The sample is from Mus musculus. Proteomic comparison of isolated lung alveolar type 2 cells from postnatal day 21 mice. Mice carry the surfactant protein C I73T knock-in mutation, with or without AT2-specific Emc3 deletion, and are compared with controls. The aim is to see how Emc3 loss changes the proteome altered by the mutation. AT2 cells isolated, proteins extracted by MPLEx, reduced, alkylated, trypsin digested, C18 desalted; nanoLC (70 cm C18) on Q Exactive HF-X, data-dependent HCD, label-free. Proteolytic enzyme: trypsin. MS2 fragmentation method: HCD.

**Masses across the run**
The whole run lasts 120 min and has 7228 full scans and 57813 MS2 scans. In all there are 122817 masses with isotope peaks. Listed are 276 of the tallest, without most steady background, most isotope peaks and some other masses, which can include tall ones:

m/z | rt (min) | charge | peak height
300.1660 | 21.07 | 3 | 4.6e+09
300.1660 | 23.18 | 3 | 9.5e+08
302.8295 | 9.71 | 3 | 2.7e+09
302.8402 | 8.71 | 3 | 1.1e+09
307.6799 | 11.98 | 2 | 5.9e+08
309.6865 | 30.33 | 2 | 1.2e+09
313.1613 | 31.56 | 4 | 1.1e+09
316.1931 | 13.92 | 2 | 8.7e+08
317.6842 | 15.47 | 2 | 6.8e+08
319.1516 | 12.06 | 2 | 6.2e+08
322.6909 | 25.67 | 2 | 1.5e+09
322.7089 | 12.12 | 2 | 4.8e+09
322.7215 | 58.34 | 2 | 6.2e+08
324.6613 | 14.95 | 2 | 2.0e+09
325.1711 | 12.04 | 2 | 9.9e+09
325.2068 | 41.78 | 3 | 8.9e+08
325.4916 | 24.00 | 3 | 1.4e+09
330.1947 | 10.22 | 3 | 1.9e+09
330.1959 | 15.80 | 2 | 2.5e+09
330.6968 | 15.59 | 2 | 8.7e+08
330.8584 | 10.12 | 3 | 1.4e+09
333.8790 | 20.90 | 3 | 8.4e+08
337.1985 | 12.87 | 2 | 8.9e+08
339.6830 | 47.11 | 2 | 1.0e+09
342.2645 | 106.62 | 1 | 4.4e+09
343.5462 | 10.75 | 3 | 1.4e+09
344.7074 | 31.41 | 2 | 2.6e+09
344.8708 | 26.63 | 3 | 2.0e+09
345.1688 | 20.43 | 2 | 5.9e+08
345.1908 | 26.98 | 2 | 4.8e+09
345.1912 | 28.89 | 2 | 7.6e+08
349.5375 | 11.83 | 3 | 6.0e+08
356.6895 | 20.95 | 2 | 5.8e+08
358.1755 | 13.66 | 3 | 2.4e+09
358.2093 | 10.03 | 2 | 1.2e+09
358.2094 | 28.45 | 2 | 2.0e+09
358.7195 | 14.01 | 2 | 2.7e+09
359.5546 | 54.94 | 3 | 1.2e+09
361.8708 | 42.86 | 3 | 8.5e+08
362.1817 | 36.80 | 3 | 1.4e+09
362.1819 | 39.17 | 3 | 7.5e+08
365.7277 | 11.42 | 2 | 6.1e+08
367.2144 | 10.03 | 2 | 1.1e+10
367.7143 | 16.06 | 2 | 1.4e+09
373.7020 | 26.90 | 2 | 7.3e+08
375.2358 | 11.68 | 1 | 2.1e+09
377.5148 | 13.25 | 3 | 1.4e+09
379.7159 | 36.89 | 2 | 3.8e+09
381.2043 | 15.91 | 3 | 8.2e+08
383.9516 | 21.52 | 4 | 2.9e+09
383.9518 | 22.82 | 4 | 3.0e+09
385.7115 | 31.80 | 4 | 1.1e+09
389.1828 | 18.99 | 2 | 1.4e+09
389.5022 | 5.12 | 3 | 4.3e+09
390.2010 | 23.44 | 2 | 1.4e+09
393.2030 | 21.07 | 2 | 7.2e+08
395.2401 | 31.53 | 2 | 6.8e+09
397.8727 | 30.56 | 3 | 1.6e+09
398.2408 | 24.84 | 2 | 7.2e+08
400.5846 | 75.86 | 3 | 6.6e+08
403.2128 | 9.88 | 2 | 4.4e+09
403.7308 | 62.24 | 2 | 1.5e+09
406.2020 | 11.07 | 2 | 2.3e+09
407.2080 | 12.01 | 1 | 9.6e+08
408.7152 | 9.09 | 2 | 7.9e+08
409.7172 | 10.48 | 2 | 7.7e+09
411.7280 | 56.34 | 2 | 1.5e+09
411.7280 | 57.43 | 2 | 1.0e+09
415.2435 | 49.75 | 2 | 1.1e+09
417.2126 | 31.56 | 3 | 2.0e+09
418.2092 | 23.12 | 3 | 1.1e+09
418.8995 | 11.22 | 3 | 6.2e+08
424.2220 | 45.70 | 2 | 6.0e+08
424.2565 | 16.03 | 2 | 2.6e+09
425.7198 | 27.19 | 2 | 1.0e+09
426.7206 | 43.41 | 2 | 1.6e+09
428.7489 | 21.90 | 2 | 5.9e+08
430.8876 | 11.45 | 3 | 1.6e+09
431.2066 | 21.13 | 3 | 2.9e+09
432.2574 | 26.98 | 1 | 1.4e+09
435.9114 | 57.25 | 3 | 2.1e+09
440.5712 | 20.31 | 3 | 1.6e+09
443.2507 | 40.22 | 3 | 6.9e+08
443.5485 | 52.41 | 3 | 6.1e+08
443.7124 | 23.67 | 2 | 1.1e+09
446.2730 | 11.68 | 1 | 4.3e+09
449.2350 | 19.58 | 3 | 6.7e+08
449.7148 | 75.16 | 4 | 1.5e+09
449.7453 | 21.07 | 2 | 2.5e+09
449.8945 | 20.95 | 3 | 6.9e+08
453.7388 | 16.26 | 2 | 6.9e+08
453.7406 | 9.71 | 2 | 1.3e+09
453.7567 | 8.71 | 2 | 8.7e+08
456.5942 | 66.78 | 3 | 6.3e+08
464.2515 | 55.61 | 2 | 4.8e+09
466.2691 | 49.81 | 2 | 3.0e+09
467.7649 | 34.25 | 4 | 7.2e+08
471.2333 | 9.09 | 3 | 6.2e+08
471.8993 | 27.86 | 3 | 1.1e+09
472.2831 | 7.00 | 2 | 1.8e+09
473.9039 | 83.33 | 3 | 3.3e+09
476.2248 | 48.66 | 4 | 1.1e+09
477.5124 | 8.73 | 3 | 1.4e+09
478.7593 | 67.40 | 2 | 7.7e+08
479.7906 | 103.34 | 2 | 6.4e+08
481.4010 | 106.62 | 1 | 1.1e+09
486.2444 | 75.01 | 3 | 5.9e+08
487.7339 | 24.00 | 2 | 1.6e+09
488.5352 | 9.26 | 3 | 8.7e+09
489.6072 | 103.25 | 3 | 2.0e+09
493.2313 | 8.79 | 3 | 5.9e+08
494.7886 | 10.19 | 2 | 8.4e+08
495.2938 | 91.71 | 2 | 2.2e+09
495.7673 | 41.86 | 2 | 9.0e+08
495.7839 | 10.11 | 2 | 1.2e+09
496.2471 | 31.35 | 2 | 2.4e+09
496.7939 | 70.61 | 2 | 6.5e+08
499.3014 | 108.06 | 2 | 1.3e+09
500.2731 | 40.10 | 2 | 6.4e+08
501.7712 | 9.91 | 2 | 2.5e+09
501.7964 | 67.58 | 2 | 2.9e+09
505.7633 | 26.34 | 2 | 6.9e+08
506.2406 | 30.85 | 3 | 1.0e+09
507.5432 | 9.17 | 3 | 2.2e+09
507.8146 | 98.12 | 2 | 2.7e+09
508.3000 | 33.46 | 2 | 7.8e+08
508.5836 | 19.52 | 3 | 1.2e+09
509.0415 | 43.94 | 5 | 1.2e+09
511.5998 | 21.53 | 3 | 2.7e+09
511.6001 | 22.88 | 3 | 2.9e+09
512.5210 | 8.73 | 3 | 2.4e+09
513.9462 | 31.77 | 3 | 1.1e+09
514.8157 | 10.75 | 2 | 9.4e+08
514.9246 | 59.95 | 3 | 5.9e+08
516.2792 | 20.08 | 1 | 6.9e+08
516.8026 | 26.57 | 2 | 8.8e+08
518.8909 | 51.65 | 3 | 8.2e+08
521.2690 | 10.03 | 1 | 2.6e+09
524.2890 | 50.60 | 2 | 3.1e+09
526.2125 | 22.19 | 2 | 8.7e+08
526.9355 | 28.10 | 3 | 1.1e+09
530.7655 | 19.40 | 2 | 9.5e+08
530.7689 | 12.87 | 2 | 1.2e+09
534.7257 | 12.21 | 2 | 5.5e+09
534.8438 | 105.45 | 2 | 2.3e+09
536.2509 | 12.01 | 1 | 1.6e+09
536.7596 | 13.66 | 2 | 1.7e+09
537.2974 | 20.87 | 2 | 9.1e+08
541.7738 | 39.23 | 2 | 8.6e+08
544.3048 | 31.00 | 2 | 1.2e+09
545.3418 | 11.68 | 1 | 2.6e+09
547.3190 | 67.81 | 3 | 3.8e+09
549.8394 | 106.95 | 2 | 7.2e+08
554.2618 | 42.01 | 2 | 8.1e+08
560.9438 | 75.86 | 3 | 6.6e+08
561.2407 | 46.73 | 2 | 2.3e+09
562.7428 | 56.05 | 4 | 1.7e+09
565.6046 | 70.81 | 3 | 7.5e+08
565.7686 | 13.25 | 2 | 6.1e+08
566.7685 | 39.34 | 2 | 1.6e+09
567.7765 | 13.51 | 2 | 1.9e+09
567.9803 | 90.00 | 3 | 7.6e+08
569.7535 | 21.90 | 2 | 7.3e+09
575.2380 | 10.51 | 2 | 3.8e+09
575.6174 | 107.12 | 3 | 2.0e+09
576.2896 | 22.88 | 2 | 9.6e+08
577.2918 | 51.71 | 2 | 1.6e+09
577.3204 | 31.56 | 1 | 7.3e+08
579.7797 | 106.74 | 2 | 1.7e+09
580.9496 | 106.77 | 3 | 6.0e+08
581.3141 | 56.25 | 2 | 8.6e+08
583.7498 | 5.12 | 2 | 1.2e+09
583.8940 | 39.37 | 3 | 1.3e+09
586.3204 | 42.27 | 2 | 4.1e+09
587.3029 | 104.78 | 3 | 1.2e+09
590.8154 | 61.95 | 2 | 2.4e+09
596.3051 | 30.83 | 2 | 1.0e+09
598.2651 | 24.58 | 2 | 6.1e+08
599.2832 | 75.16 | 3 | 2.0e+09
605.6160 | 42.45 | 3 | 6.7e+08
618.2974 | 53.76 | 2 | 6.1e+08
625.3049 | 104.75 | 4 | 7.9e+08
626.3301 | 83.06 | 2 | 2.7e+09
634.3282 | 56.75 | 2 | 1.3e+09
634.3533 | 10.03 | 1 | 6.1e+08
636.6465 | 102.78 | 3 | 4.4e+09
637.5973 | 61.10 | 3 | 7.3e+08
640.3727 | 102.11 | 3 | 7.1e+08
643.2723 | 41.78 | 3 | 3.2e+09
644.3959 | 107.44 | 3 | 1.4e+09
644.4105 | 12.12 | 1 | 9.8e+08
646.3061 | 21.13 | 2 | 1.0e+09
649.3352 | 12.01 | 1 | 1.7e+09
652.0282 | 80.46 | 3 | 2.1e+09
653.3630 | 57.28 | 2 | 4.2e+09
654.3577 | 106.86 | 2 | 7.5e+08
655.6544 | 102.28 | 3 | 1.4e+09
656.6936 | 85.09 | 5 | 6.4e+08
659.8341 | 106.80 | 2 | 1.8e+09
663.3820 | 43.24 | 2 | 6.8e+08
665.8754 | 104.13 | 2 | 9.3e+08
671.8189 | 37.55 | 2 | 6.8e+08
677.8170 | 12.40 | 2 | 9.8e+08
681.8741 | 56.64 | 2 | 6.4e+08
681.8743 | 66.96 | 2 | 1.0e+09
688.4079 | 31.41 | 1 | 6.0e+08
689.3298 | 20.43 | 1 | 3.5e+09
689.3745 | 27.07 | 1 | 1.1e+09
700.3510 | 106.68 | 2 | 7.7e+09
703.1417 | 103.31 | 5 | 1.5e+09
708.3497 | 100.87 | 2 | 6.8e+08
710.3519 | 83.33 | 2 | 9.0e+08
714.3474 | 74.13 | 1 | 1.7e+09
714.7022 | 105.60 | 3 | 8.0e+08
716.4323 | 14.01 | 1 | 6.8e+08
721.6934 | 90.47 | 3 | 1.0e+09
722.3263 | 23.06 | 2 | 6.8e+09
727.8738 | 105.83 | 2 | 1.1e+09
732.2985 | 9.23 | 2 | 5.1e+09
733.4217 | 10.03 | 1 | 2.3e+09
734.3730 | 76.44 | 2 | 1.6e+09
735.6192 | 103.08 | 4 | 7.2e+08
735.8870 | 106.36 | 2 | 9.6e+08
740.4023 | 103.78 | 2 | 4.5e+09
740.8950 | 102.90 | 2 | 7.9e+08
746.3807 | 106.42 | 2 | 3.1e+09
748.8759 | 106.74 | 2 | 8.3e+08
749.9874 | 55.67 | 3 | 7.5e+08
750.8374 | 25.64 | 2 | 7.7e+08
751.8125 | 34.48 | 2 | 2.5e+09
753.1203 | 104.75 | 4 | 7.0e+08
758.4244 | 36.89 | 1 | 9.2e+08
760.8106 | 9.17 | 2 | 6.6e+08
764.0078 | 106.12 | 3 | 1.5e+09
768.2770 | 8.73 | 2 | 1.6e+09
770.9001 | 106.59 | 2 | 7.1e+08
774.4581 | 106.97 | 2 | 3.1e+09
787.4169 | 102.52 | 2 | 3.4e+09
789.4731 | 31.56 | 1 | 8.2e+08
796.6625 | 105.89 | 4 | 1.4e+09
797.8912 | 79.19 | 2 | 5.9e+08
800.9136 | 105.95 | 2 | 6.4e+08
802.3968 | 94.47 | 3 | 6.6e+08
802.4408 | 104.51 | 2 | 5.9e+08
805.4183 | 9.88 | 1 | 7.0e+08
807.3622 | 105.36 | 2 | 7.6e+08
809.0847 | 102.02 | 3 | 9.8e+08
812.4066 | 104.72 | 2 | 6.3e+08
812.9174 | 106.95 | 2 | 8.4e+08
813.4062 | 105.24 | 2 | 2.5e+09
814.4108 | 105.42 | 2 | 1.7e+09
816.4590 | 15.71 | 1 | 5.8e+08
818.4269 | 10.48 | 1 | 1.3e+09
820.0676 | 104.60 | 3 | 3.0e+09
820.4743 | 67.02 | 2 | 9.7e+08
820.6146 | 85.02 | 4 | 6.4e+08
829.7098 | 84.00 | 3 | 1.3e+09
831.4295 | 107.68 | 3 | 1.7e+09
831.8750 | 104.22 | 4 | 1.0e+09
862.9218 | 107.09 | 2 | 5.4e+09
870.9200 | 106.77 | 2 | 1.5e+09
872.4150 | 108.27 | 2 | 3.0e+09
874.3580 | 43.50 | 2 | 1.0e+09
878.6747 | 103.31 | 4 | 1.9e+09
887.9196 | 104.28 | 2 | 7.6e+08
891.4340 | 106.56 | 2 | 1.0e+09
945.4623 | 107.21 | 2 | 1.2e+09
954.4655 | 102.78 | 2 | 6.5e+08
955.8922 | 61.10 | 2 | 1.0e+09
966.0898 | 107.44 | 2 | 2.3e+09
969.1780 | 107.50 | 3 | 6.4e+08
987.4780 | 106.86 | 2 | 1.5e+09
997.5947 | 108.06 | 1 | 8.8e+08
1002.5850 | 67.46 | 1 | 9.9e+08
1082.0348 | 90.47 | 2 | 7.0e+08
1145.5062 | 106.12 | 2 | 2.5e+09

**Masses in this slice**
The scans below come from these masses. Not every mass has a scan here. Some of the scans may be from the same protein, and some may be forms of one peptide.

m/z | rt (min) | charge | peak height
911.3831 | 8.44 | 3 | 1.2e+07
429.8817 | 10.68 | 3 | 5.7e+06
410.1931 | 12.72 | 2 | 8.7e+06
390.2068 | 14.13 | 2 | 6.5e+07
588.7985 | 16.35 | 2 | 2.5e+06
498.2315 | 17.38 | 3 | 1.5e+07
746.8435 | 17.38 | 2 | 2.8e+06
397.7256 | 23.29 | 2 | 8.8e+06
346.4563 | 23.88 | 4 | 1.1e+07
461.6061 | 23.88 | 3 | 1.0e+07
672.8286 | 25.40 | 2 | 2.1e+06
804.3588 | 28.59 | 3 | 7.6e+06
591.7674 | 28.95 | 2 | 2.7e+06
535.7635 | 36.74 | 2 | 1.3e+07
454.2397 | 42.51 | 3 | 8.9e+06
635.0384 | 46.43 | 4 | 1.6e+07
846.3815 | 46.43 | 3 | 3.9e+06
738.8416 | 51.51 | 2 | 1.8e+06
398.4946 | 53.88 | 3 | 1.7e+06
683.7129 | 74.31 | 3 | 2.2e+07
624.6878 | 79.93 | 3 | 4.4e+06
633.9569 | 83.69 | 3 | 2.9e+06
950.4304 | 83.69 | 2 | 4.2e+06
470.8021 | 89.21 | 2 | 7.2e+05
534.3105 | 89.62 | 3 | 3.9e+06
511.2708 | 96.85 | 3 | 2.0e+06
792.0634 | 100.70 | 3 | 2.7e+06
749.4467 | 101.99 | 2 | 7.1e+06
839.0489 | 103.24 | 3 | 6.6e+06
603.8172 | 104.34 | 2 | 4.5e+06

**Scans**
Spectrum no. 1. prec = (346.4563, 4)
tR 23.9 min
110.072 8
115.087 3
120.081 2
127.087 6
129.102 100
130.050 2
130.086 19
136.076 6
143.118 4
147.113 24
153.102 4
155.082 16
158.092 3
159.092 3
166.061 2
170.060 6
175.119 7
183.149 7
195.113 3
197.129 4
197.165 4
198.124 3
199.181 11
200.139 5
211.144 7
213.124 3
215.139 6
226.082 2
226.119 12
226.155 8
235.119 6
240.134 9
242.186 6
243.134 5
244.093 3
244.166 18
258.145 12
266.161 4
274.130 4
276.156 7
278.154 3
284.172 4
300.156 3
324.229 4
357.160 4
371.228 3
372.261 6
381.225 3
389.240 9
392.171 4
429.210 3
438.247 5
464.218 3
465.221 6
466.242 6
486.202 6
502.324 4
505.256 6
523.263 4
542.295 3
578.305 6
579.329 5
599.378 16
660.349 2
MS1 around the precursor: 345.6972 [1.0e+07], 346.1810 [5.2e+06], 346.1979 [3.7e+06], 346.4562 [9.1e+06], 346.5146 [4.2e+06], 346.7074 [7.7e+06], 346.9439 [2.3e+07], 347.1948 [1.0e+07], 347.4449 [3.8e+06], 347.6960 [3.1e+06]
Peak annotations:
129.102: y1-H2O
130.086: y1-NH3
147.113: y1
198.124: b4-H2O++
226.155: y2-H2O
242.186: b2
244.166: y2
372.261: y3
542.295: b5
Peptide call: LKNGELENIKPK (0.99)
From: Platelet-activating factor acetylhydrolase IB subunit alpha2 (Pafah1b2, Q61206)

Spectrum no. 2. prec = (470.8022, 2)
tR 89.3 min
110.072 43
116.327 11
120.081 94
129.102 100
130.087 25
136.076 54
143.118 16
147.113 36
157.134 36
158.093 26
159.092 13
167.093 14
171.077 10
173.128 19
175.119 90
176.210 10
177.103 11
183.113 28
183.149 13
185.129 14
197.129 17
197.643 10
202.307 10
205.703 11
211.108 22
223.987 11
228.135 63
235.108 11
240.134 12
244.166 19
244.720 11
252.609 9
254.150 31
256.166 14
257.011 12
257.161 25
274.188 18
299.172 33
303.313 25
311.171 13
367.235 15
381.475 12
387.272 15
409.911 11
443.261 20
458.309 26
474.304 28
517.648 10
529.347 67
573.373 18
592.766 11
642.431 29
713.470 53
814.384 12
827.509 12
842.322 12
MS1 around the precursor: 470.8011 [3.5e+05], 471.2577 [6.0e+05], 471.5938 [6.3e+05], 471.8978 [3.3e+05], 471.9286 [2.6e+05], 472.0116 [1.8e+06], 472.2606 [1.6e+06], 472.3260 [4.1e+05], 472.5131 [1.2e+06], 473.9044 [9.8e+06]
Peak annotations:
158.093: y1-NH3
175.119: y1
211.108: b2-NH3
228.135: b2
256.166: int. ALA
257.161: y2-NH3
274.188: y2
299.172: b3
387.272: y3
458.309: y4
529.347: y5
642.431: y6
713.470: y7
827.509: y8
Peptide call: LNALAAIVR (0.99)
From: Dynein, axonemal, heavy chain 6 (Dnah6, E9Q0B6)

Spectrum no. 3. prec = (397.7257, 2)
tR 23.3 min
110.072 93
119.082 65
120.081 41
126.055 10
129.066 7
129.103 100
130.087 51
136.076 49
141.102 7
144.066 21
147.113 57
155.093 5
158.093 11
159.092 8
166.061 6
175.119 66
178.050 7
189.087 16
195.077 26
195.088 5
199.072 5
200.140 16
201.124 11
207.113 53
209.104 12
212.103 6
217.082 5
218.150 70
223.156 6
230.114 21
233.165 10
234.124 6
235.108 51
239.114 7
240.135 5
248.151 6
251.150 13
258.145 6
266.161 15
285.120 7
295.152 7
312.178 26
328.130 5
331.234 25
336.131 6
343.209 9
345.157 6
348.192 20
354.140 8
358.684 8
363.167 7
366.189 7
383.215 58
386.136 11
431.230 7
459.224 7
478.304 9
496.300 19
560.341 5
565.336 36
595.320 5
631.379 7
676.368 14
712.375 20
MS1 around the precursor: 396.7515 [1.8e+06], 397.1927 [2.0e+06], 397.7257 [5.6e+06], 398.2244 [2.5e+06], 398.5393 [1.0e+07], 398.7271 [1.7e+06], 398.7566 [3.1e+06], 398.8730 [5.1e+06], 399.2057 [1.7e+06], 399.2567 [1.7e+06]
Peak annotations:
120.081: immonium F
129.103: y1-H2O
130.087: y1-NH3
147.113: y1
200.140: y2-H2O
201.124: y2-NH3
212.103: b2-H2O
218.150: y2
230.114: b2
331.234: y3
345.157: int. QSF-H2O
348.192: int. SFI
363.167: int. QSF
478.304: y4
565.336: y5
676.368: y6-NH3
Peptide call: TQSFIAK (0.99)
From: Xanthine dehydrogenase/oxidase (Xdh, Q00519)
Another precursor seems to contribute: DTHKSEIAHR (3+), giving y1 175.119, b2 217.082, y2 312.178, b3 354.140, y3 383.215, y4 496.300, y6 712.375

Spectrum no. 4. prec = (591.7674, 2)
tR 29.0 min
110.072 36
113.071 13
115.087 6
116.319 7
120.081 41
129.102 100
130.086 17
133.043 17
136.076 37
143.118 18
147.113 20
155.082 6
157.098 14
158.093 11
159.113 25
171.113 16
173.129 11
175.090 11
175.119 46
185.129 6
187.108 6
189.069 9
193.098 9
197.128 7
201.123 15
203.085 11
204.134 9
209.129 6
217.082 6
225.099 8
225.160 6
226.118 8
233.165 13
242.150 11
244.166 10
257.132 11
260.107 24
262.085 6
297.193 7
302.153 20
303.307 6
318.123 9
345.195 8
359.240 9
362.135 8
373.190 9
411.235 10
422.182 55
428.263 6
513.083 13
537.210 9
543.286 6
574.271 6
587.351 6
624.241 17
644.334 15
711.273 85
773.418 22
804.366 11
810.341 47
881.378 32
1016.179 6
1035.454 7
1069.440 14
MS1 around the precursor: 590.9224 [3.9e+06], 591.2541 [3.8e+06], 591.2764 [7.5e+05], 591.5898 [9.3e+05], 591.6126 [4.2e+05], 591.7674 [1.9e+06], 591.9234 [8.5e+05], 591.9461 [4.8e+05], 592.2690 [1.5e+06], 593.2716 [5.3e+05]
Peak annotations:
133.043: immonium C(cam)
143.118: a2
158.093: y1-NH3
171.113: b2
175.119: y1
260.107: int. GMA
302.153: b3
318.123: y2-NH3
345.195: a4
373.190: b4
422.182: y3
537.210: y4
624.241: y5
711.273: y6
810.341: y7
881.378: y8
1069.440: y10
Peptide call: LGMAVSSDSC[Carbamidomethyl]R (0.99)
From: COMM domain-containing protein 6 (Commd6, Q3V4B5)

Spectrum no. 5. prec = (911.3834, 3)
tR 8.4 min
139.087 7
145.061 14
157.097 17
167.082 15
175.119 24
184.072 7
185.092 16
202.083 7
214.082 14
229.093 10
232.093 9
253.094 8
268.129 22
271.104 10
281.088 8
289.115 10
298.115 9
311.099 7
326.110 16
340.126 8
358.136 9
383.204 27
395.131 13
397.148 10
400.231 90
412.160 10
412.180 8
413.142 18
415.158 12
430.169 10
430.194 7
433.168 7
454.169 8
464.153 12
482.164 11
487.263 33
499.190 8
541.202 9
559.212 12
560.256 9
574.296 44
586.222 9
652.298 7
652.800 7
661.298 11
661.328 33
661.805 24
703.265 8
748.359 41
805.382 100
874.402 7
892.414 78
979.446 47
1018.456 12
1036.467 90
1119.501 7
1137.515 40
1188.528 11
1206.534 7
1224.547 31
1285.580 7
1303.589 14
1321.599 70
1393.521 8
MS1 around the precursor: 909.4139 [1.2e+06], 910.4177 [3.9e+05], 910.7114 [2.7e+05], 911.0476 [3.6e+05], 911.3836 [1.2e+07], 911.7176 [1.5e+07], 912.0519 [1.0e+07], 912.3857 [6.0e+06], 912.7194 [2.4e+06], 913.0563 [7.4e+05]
Peak annotations:
145.061: int. SG
157.097: int. SP-CO
167.082: int. SP-H2O
175.119: y1
184.072: int. NS-H2O
185.092: int. SP
202.083: int. NS
214.082: int. SSG-H2O
229.093: b4
232.093: int. SSG
271.104: int. NSS-H2O
289.115: int. NSS
326.110: b5-NH3
383.204: y4-NH3
400.231: y4
412.160: b6-H2O
413.142: b6-NH3
430.169: b6
430.194: int. PSTGS
487.263: y5
499.190: b7-H2O
560.256: y13-H2O++
574.296: y6
586.222: b8-H2O
652.298: y15-H2O++
652.800: y15-H2O++ isotope
661.298: y15++
661.328: y7
748.359: y8
805.382: y9
874.402: y10-H2O
892.414: y10
979.446: y11
1018.456: y12-H2O
1036.467: y12
1119.501: y13-H2O
1137.515: y13
1206.534: y14-H2O
1224.547: y14
1303.589: y15-H2O
1321.599: y15
1393.521: b19-H2O
Peptide call: GGGGNSSSSGSGSGSGSGSPSTGSSGSSSSPGAR (0.90)
From: Aspartyl/asparaginyl beta-hydroxylase (Asph, Q8BSY0)

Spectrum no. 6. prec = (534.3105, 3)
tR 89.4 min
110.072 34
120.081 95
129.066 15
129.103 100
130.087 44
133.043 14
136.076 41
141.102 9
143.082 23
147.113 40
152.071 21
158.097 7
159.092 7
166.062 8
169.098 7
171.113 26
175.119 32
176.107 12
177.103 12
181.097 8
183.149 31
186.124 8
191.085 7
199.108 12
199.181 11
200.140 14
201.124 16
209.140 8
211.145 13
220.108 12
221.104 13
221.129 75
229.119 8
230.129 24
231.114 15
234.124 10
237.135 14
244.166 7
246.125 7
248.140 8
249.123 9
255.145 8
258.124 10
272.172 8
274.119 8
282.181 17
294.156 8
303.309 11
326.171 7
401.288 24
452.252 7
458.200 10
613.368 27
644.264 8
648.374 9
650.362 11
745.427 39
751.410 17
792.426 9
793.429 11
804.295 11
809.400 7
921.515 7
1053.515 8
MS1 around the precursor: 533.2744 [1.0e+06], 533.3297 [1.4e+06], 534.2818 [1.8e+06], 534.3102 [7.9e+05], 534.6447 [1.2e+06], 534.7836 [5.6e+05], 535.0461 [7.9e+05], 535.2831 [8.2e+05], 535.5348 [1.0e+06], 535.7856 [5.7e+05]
Peak annotations:
120.081: immonium F
129.103: y1-H2O
130.087: y1-NH3
147.113: y1
186.124: y2-H2O
221.129: a2
231.114: b2-H2O
249.123: b2
282.181: int. PIA
452.252: y4
648.374: y6
745.427: y7
Peptide call: TFPTPIAKPPVFTGK (0.90)
From: Lipoamide acyltransferase component of branched-chain alpha-keto acid dehydrogenase complex, mitochondrial (Dbt, P53395)

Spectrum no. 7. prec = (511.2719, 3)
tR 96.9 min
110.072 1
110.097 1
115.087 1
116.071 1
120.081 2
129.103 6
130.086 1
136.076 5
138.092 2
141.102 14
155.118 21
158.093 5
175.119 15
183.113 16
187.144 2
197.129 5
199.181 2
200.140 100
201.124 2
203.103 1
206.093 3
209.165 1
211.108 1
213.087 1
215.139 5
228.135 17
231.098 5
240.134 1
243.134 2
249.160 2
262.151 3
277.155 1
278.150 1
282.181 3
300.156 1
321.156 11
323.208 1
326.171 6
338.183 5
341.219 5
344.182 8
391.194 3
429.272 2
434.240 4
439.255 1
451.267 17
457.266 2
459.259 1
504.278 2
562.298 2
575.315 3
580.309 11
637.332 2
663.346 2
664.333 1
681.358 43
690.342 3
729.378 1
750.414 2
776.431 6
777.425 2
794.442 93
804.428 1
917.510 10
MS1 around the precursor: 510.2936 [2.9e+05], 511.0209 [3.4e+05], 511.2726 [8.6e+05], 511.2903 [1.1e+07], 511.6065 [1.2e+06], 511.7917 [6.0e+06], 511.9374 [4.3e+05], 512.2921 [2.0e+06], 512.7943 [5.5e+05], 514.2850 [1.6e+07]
Peak annotations:
158.093: y1-NH3
175.119: y1
262.151: y2
391.194: y3
504.278: y4
562.298: b10-H2O++
575.315: y5
690.342: y6
729.378: b6
Peptide call: KTLQEEIDALESR (0.90)
From: Prefoldin subunit 4 (Pfdn4, Q3UWL8)

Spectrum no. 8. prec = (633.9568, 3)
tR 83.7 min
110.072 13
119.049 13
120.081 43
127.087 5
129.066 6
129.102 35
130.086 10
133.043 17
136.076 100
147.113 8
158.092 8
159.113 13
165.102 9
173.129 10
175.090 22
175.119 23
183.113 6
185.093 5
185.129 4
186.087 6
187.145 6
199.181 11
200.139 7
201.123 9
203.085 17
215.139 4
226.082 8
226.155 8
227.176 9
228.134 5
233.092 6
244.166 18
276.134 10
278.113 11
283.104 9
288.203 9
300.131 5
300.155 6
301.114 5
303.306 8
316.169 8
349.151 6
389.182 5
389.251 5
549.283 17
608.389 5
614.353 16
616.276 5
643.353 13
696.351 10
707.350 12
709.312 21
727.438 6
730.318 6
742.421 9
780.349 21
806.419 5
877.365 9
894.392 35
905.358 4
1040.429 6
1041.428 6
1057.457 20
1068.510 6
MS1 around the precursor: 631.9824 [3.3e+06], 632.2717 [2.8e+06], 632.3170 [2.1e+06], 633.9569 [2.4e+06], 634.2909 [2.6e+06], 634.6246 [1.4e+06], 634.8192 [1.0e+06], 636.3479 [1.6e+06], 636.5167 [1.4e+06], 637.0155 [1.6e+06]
Peak annotations:
133.043: immonium C(cam)
136.076: immonium Y
158.092: y1-NH3
175.090: a2
175.119: y1
185.129: int. AL
186.087: int. GQ
187.145: int. TL-CO
200.139: int. NI-CO
203.085: b2
215.139: int. TL
228.134: int. NI
278.113: int. YN
288.203: y2
300.131: int. GQN
300.155: int. ALD
301.114: int. DGQ
316.169: b3
349.151: int. YNA
389.251: y3
549.283: y4
616.276: b6
709.312: y5
730.318: b7
780.349: y6
877.365: y7-NH3
894.392: y7
1040.429: y8-NH3
1041.428: y8-NH3 isotope
1057.457: y8
Peptide call: MALDGQNIYNAC[Carbamidomethyl]C[Carbamidomethyl]TLR (0.99)
From: Polypyrimidine tract-binding protein 3 (Ptbp3, Q8BHD7)

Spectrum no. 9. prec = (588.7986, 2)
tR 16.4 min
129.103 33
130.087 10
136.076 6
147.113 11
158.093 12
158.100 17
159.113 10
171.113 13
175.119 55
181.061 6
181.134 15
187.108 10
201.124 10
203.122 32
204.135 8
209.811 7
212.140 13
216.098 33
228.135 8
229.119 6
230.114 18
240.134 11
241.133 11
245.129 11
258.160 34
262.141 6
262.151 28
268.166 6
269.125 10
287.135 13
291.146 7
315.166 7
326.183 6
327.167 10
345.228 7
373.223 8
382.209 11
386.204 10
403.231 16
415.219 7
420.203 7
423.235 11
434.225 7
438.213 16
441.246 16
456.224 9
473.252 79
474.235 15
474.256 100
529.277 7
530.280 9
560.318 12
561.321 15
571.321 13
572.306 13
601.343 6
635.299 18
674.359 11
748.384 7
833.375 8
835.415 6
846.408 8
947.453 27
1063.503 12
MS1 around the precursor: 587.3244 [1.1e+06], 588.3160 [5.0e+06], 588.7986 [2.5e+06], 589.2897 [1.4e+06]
Peak annotations:
129.103: y1-H2O
130.087: y1-NH3
147.113: y1
171.113: b2
187.108: y2-NH3
204.135: y2
228.135: b3
315.166: y3-H2O
434.225: y4
635.299: y6
748.384: y7
835.415: y8
1063.503: y11
Peptide call: IGGNSLSNTEGK (0.90)
From: Membrane-associated guanylate kinase, WW and PDZ domain-containing protein 3 (Magi3, Q9EQJ9)

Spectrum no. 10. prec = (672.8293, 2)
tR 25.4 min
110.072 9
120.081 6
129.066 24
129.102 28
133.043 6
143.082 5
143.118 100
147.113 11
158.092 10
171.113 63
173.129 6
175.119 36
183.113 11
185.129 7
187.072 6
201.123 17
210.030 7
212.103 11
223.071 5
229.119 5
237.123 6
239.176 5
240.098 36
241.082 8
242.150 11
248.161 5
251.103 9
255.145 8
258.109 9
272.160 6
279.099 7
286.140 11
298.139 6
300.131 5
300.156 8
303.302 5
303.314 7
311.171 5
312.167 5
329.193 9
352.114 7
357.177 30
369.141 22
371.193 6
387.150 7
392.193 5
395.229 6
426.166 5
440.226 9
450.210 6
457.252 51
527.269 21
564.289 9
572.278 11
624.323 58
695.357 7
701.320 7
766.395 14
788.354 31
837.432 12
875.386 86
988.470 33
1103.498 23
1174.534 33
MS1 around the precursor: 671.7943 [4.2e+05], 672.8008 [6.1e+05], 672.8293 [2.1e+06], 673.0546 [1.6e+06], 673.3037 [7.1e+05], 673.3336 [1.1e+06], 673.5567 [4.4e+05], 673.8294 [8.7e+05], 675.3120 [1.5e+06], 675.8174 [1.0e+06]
Peak annotations:
143.118: a2
158.092: y1-NH3
171.113: b2
173.129: int. IS-CO
175.119: y1
183.113: int. IS-H2O
187.072: int. AD
201.123: int. IS
229.119: int. DI
242.150: b3
255.145: y2-NH3
286.140: int. VAD
300.156: int. ADI
312.167: y3-NH3
329.193: y3
357.177: b4
440.226: y4-NH3
457.252: y4
572.278: y5
701.320: y6
788.354: y7
875.386: y8
988.470: y9
1103.498: y10
1174.534: y11
Peptide call: AVADISSEDQGPR (0.90)
From: Zinc fingers and homeoboxes protein 3 (Zhx3, Q8C0Q2)

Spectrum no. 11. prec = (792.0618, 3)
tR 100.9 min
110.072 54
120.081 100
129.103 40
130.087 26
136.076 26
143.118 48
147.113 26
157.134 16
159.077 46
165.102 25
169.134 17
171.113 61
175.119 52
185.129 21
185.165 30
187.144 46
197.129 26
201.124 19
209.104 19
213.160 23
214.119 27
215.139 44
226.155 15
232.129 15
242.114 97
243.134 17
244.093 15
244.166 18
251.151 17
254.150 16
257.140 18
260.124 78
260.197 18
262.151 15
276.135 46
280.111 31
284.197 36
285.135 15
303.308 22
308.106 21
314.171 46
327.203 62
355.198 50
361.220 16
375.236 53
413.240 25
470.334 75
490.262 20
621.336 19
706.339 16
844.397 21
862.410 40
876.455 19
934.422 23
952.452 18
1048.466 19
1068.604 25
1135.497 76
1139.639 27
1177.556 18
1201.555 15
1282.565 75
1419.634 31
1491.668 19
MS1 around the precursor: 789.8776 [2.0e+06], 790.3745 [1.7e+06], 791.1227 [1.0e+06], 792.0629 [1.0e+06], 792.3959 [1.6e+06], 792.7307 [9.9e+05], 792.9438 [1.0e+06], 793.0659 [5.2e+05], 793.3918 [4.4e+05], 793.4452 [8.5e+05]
Peak annotations:
110.072: immonium H
120.081: immonium F
159.077: b2
175.119: y1
232.129: a3
242.114: b3-H2O
260.124: b3
262.151: y2
284.197: int. IVA
314.171: int. ALE
355.198: b4-H2O
375.236: y3
413.240: int. VALE
490.262: y4
706.339: y6
934.422: y9
1048.466: y10
1135.497: y11
1282.565: y12
1419.634: y13
Peptide call: TGTIVALEVAHFSNGGNSEDLSR (0.99)
From: Xanthine dehydrogenase/oxidase (Xdh, Q00519)

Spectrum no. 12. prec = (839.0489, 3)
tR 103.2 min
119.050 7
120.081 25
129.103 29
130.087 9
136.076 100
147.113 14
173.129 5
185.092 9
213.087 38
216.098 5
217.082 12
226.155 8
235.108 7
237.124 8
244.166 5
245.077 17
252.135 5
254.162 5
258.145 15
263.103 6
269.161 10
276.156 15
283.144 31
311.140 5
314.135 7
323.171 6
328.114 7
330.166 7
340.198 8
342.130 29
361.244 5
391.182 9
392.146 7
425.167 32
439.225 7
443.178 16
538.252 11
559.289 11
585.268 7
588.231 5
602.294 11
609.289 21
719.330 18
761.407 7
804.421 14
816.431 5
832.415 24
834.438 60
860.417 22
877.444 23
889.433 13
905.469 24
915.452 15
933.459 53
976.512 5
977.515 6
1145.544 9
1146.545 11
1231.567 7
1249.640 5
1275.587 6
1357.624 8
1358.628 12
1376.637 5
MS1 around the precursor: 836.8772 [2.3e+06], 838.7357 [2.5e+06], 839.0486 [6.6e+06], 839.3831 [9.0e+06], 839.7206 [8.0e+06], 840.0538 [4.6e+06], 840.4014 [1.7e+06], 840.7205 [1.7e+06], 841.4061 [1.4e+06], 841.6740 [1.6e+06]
Peak annotations:
120.081: immonium F
129.103: y1-H2O
130.087: y1-NH3
136.076: immonium Y
147.113: y1
283.144: a2
311.140: b2
330.166: int. EIS
361.244: y3
392.146: int. FDE
761.407: y7
1231.567: y10
Peptide call: YFDEISQDTGKYC[Carbamidomethyl]FGVEDTLK (0.80); else something unlisted (0.20)
From: Eukaryotic peptide chain release factor subunit 1 (Etf1, Q8BWY3), if the peptide is right

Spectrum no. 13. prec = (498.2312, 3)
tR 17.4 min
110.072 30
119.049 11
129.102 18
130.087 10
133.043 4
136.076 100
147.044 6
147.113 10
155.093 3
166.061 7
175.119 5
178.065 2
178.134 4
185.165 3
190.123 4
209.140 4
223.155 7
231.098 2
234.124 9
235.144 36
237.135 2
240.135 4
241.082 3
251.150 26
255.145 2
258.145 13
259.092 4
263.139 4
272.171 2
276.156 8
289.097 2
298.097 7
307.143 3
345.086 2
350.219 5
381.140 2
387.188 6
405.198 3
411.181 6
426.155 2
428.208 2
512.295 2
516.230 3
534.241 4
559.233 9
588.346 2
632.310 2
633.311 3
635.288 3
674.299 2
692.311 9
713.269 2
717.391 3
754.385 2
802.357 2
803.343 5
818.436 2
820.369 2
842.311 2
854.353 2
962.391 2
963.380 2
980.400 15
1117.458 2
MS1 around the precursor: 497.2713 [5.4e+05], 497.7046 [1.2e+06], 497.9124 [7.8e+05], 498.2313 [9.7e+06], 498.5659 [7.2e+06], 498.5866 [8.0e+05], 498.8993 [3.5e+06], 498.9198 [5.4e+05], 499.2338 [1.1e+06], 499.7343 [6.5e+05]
Peak annotations:
110.072: immonium H
129.102: y1-H2O
130.087: y1-NH3
133.043: immonium C(cam)
136.076: immonium Y
147.113: y1
223.155: int. LH-CO
231.098: int. TE
235.144: a2
241.082: int. EE-H2O
251.150: int. LH
258.145: y2-H2O
259.092: int. EE
263.139: b2
276.156: y2
289.097: int. C[Carbamidomethyl]Q
298.097: int. HC[Carbamidomethyl]
350.219: int. VLH
387.188: y3-H2O
405.198: y3
411.181: int. LHC[Carbamidomethyl]
426.155: int. HC[Carbamidomethyl]Q
516.230: y4-H2O
534.241: y4
559.233: y9++
635.288: y5
674.299: y6-H2O
692.311: y6
802.357: y7-H2O
803.343: y7-NH3
820.369: y7
962.391: y8-H2O
963.380: y8-NH3
980.400: y8
1117.458: y9
Peptide call: YVLHC[Carbamidomethyl]QGTEEEK (0.99)
From: Eukaryotic peptide chain release factor subunit 1 (Etf1, Q8BWY3)

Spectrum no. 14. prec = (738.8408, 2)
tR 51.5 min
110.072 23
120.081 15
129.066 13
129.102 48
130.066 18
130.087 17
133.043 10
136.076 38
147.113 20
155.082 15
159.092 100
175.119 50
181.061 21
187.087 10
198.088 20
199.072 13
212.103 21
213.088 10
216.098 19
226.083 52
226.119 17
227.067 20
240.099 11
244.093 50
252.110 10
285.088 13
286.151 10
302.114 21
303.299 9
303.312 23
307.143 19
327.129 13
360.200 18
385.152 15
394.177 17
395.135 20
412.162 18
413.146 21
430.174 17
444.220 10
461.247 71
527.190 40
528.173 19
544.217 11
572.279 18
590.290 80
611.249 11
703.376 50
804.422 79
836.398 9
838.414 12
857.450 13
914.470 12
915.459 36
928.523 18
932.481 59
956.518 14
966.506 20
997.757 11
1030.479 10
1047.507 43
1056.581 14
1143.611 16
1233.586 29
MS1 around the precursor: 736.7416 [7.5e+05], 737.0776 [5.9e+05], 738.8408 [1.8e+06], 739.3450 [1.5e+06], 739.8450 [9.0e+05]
Peak annotations:
159.092: immonium W
175.119: y1
216.098: a2
226.083: b2-H2O
227.067: b2-NH3
244.093: b2
286.151: y2-NH3
302.114: int. DW
360.200: y3
412.162: b3-H2O
413.146: b3-NH3
430.174: b3
444.220: y4-NH3
461.247: y4
527.190: b4-H2O
528.173: b4-NH3
572.279: y5-H2O
590.290: y5
703.376: y6
804.422: y7
914.470: y8-H2O
915.459: y8-NH3
932.481: y8
1030.479: y9-NH3
1047.507: y9
1233.586: y10
Peptide call: QDWDQTIETGQR (0.99)
From: Tetratricopeptide repeat protein 21A (Ttc21a, Q8C0S4)

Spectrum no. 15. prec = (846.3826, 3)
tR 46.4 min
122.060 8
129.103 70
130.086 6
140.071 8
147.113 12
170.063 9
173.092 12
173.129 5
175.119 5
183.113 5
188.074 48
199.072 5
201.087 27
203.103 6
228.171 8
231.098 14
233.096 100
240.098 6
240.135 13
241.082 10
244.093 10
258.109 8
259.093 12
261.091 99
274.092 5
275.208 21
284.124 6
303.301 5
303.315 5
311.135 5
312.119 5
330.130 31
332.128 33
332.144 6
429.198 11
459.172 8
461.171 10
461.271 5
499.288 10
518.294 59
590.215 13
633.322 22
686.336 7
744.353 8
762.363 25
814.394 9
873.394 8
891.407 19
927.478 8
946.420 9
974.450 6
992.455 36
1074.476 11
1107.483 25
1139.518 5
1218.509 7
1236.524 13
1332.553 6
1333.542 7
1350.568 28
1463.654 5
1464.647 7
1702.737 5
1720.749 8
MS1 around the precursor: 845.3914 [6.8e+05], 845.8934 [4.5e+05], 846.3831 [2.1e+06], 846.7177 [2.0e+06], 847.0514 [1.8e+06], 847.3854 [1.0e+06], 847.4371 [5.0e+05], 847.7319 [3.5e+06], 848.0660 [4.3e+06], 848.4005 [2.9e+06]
Peak annotations:
129.103: y1-H2O
130.086: y1-NH3
147.113: y1
173.092: int. EA-CO
201.087: int. EA
203.103: int. TE-CO
228.171: int. VK
231.098: int. TE
233.096: a2
240.098: int. EQ-H2O
241.082: int. EE-H2O
244.093: int. NE
258.109: int. EQ
259.093: int. EE
261.091: b2
275.208: y2
312.119: int. EAE-H2O
330.130: int. EAE
332.128: b3
429.198: int. AEEV
459.172: int. EAEE
461.171: b4
461.271: y4
499.288: int. KEQI
518.294: y5
590.215: b5
633.322: y6
744.353: y7-H2O
762.363: y7
873.394: y8-H2O
891.407: y8
946.420: b8
992.455: y9
1074.476: b9
1107.483: y10
1218.509: y11-H2O
1236.524: y11
1332.553: y12-H2O
1333.542: y12-NH3
1350.568: y12
1463.654: y13
1464.647: y13 isotope
1702.737: y15-H2O
1720.749: y15
Peptide call: MEAEEVKEQINEDTEEDGGEKK (0.99)
From: High mobility group nucleosome-binding domain-containing protein 5 (Hmgn5, Q9JL35)

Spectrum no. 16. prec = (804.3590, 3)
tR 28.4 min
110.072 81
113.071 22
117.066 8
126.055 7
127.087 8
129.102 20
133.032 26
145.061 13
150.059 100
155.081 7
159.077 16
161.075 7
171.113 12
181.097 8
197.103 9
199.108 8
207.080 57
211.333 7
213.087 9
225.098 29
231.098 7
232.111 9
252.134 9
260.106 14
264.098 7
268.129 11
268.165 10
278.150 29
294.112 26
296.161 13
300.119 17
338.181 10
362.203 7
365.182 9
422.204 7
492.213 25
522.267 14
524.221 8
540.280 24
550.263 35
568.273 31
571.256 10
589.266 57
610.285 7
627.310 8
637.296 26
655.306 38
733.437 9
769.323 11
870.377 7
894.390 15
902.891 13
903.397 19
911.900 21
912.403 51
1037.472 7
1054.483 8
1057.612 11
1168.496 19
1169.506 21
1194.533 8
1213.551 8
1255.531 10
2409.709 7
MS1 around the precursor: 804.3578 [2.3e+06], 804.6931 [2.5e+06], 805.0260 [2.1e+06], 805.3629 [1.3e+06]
Peak annotations:
110.072: immonium H
117.066: int. SG-CO
127.087: int. GP-CO
145.061: int. SG
150.059: y1
155.081: int. GP
159.077: int. SA
171.113: int. PT-CO
181.097: int. PT-H2O
197.103: int. HS-CO
199.108: int. PT
207.080: y2
213.087: b2-H2O
225.098: int. HS
231.098: b2
252.134: int. GPP
278.150: int. PPT-H2O
294.112: y3
296.161: int. PPT
300.119: b3-H2O
338.181: int. SLH
492.213: y5
540.280: a5
550.263: b5-H2O
568.273: b5
571.256: b11++
589.266: y6
627.310: a6
637.296: b6-H2O
655.306: b6
870.377: y10-H2O
902.891: b19-H2O++
903.397: b19-NH3++
911.900: b19++
1054.483: b10
1194.533: b12-H2O
Peptide call: ETSLHSPSNTSASHSQGGGPPTSGM (0.90)
From: Synaptophysin-like protein 1 (Sypl1, O09117)

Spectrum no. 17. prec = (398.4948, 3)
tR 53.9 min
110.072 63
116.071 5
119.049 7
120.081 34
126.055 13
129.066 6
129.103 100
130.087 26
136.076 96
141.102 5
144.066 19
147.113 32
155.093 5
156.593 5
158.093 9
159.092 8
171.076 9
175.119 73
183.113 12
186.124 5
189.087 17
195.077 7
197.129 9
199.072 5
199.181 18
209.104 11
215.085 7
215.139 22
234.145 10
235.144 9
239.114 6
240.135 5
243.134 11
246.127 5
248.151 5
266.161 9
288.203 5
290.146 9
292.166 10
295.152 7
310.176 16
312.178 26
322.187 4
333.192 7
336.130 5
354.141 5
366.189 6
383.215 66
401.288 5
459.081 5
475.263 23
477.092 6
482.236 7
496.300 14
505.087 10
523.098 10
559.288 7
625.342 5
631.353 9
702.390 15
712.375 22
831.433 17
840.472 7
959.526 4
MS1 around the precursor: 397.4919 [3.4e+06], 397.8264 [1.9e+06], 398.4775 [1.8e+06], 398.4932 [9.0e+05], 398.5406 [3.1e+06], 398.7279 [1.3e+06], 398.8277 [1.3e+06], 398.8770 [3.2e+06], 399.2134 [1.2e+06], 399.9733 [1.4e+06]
Peak annotations:
110.072: immonium H
156.593: y2++
158.093: y1-NH3
175.119: y1
295.152: y2-NH3
312.178: y2
336.130: b3-H2O
354.141: b3
366.189: y3-NH3
383.215: y3
Peptide call: [Gln->pyro-Glu]-QNQC[Carbamidomethyl]C[Carbamidomethyl]HAHR (0.25); else something unlisted (0.75)
From: procollagen-proline 3-dioxygenase (P3h1, A6PW84), if the peptide is right
Another precursor seems to contribute: DTHKSEIAHR (3+), giving b4 482.236, y4 496.300, y5 625.342, y6 712.375, y7 840.472

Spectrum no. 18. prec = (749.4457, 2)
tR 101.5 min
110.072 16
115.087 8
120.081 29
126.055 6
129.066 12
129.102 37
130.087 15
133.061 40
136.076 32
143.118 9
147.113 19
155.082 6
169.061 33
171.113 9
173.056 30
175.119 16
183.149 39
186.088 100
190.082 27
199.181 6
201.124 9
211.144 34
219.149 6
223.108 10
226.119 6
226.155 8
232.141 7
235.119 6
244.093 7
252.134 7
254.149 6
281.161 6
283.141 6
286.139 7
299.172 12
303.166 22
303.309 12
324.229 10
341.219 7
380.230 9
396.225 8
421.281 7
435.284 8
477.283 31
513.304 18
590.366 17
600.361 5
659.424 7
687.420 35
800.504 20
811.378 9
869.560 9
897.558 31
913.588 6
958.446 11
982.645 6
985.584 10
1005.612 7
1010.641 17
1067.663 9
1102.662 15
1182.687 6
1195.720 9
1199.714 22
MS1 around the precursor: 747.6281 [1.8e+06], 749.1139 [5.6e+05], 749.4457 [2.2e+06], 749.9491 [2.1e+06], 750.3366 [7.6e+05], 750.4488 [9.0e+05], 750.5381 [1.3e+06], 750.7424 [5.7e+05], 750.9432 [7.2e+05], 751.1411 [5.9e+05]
Peak annotations: nothing assigned
Peptide call: unassigned

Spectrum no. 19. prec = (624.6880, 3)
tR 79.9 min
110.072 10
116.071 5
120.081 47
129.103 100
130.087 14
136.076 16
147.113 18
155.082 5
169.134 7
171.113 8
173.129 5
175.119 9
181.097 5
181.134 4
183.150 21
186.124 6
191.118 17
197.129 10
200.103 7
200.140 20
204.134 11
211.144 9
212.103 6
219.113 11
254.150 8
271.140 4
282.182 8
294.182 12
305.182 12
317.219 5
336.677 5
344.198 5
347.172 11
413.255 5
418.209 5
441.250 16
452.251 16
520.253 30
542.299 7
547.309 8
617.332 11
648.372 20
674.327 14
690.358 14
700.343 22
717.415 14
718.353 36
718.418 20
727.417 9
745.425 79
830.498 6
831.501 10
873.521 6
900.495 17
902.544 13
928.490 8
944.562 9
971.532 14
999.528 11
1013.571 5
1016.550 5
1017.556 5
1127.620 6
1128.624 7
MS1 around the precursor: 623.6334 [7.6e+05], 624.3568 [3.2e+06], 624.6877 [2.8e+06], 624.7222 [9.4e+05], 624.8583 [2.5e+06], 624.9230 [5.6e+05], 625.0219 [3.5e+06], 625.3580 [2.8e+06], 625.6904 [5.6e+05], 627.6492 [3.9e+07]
Relative to scan 6, this peptide measures about 271.13 Da heavier. Shared peaks include scan 6's y1, y4, y6 and y7. Moved by the same mass: that scan's b2 to 520.253 (b4 here).
Peak annotations:
120.081: immonium F
129.103: y1-H2O
130.087: y1-NH3
147.113: y1
186.124: y2-H2O
204.134: y2
282.182: int. PIA
294.182: int. PPV
305.182: y3
344.198: int. PVF
441.250: int. PPVF
452.251: y4
520.253: b4
542.299: int. PPVFT
648.372: y6
690.358: a6
700.343: b6-H2O
718.353: b6
727.417: y7-H2O
745.425: y7
873.521: y8
900.495: a8
928.490: b8
944.562: y9
971.532: a9
999.528: b9
1127.620: b10
1128.624: b10 isotope
Peptide call: DRTFPTPIAKPPVFTGK (0.99)
From: Lipoamide acyltransferase component of branched-chain alpha-keto acid dehydrogenase complex, mitochondrial (Dbt, P53395)

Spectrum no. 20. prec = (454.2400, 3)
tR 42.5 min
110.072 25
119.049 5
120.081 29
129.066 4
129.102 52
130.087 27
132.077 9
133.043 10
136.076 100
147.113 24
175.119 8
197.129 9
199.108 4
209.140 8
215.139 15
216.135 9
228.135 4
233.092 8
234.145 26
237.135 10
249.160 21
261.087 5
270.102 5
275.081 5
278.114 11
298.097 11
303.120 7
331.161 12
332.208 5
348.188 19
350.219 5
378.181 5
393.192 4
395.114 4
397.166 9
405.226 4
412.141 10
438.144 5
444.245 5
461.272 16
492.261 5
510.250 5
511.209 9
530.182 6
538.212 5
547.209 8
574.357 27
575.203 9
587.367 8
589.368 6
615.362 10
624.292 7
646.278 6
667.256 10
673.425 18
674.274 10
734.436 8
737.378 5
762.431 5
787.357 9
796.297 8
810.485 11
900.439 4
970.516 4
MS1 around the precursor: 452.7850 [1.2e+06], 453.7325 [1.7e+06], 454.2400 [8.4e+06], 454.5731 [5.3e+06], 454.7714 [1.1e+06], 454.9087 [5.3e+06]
Peak annotations:
110.072: immonium H
129.102: y1-H2O
130.087: y1-NH3
133.043: immonium C(cam)
136.076: immonium Y
147.113: y1
209.140: int. HV-CO
216.135: y2-H2O
228.135: int. LN
234.145: y2
237.135: int. HV
249.160: a2
270.102: int. C[Carbamidomethyl]H-CO
275.081: int. NC[Carbamidomethyl]
278.114: int. YN
298.097: int. C[Carbamidomethyl]H
331.161: y3-NH3
348.188: y3
350.219: int. HVL
397.166: int. C[Carbamidomethyl]HV
412.141: int. NC[Carbamidomethyl]H
438.144: int. YNC[Carbamidomethyl]
444.245: y4-NH3
461.272: y4
510.250: int. C[Carbamidomethyl]HVL
511.209: int. NC[Carbamidomethyl]HV
574.357: y5
575.203: int. YNC[Carbamidomethyl]H
673.425: y6
787.357: b6
810.485: y7
900.439: b7
970.516: y8
Peptide call: IYNC[Carbamidomethyl]HVLLNSK (0.99)
From: Deaminated glutathione amidase (Nit1, Q8VDK1)

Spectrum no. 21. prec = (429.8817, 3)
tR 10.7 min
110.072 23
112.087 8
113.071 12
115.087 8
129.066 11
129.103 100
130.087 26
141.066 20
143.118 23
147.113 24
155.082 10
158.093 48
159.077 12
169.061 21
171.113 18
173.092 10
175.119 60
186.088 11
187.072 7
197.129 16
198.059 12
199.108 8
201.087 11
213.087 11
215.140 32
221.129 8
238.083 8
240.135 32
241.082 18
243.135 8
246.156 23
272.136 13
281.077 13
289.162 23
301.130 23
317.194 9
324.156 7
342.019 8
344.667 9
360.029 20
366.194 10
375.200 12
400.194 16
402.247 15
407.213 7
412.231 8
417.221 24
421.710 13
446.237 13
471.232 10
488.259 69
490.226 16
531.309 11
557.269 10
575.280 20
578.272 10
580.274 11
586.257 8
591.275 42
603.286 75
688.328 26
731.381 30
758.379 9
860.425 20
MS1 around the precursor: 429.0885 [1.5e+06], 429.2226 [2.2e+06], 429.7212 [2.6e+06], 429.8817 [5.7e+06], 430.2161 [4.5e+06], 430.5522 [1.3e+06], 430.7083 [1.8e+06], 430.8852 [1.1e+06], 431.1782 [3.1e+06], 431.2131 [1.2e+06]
Peak annotations:
112.087: immonium R-NH3
158.093: a2
169.061: b2-NH3
175.119: y1
186.088: b2
272.136: y2-NH3
289.162: y2
366.194: y6++
400.194: y3-NH3
417.221: y3
421.710: y7-H2O++
471.232: y4-NH3
488.259: y4
557.269: b10++
586.257: y5-NH3
603.286: y5
731.381: y6
860.425: y7
Peptide call: NAELEKDAQNR (0.99)
From: Transcriptional regulator QRICH1 (Qrich1, Q3UA37)

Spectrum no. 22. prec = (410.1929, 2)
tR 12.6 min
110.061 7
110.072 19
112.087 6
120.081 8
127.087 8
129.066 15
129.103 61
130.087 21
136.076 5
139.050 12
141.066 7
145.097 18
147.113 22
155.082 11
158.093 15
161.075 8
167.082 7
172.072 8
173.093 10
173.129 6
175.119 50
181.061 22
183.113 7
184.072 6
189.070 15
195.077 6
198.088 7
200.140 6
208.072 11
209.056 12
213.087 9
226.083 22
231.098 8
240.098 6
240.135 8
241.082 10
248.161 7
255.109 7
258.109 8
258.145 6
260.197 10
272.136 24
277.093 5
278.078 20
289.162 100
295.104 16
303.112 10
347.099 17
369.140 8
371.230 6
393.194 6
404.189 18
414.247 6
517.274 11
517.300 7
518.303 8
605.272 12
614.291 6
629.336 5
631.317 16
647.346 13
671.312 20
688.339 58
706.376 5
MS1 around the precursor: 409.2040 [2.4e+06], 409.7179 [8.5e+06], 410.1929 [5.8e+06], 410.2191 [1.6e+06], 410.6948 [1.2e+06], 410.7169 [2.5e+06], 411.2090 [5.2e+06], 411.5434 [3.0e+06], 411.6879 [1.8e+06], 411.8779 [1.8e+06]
Peak annotations:
112.087: immonium R-NH3
158.093: y1-NH3
161.075: a2
175.119: y1
189.070: b2
272.136: y2-NH3
289.162: y2
303.112: b3
404.189: y3
517.274: y4
614.291: y5-NH3
631.317: y5
671.312: y6-NH3
688.339: y6
Peptide call: MGNLDNR (0.99)
From: ATP-binding cassette sub-family D member 3 (Abcd3, P55096)

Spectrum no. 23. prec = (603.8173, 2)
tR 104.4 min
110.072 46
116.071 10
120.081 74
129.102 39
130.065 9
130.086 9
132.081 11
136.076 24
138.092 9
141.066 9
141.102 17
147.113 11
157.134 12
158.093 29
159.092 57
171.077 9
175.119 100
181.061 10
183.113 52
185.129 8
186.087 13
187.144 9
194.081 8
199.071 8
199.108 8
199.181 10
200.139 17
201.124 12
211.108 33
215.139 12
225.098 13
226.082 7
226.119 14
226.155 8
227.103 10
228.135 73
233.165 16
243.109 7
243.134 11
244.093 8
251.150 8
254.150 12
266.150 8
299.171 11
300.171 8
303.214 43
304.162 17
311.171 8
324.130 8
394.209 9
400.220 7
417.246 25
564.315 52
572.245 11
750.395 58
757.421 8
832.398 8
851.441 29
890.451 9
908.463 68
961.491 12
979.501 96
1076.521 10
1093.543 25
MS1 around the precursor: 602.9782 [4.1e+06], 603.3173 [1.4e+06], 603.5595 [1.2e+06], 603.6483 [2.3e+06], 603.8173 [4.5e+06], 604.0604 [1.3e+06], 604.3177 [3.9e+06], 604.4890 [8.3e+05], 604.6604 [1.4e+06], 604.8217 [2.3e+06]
Peak annotations:
120.081: immonium F
158.093: y1-NH3
159.092: immonium W
175.119: y1
186.087: int. NA
200.139: a2
211.108: b2-NH3
215.139: int. LE-CO
228.135: b2
243.109: int. NAG
243.134: int. LE
299.171: b3
304.162: y2
400.220: y3-NH3
417.246: y3
564.315: y4
750.395: y5
851.441: y6
890.451: y7-H2O
908.463: y7
961.491: y8-H2O
979.501: y8
1076.521: y9-NH3
1093.543: y9
Peptide call: LNAGTWFLER (0.99)
From: Glycerophosphoinositol inositolphosphodiesterase GDPD2 (Gdpd2, Q9ESM6)

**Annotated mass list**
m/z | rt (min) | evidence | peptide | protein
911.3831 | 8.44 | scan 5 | GGGGNSSSSGSGSGSGSGSPSTGSSGSSSSPGAR | Asph
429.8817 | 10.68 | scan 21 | NAELEKDAQNR | Qrich1
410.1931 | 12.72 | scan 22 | MGNLDNR | Abcd3
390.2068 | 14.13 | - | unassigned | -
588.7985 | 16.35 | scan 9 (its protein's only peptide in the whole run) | IGGNSLSNTEGK | Magi3 (rests on one peptide)
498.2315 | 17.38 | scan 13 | YVLHC[Carbamidomethyl]QGTEEEK | Etf1
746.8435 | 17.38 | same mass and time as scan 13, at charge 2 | YVLHC[Carbamidomethyl]QGTEEEK | Etf1
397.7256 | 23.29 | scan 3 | TQSFIAK | Xdh
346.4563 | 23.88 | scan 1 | LKNGELENIKPK | Pafah1b2
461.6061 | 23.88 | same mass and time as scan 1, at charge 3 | LKNGELENIKPK | Pafah1b2
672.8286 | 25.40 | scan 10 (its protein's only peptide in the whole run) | AVADISSEDQGPR | Zhx3 (rests on one peptide)
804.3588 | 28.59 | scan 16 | ETSLHSPSNTSASHSQGGGPPTSGM | Sypl1
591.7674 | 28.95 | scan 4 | LGMAVSSDSC[Carbamidomethyl]R | Commd6
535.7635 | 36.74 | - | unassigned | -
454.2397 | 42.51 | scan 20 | IYNC[Carbamidomethyl]HVLLNSK | Nit1
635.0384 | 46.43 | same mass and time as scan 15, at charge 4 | MEAEEVKEQINEDTEEDGGEKK | Hmgn5
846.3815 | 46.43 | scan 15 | MEAEEVKEQINEDTEEDGGEKK | Hmgn5
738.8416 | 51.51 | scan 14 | QDWDQTIETGQR | Ttc21a
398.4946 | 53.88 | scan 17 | [Gln->pyro-Glu]-QNQC[Carbamidomethyl]C[Carbamidomethyl]HAHR (only a guess) | P3h1, if the peptide is right
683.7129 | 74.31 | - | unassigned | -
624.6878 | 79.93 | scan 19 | DRTFPTPIAKPPVFTGK | Dbt
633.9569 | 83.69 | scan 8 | MALDGQNIYNAC[Carbamidomethyl]C[Carbamidomethyl]TLR | Ptbp3
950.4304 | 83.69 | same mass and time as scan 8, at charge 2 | MALDGQNIYNAC[Carbamidomethyl]C[Carbamidomethyl]TLR | Ptbp3
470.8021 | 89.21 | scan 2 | LNALAAIVR | Dnah6
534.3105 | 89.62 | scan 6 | TFPTPIAKPPVFTGK | Dbt
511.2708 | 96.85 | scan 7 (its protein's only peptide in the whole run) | KTLQEEIDALESR | Pfdn4 (rests on one peptide)
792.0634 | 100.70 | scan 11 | TGTIVALEVAHFSNGGNSEDLSR | Xdh
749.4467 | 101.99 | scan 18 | unassigned | -
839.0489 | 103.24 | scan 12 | YFDEISQDTGKYC[Carbamidomethyl]FGVEDTLK (uncertain) | Etf1, if the peptide is right
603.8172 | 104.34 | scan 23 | LNAGTWFLER | Gdpd2

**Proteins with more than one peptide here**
- Scans 3 and 11: 2 peptides of Xanthine dehydrogenase/oxidase (Xdh, Q00519). These scans cover residues 775-781 and 856-878 of its 1335 residues.
- Scans 6 and 19: 2 peptides of Lipoamide acyltransferase component of branched-chain alpha-keto acid dehydrogenase complex, mitochondrial (Dbt, P53395). These scans cover residues 234-250 of its 482 residues.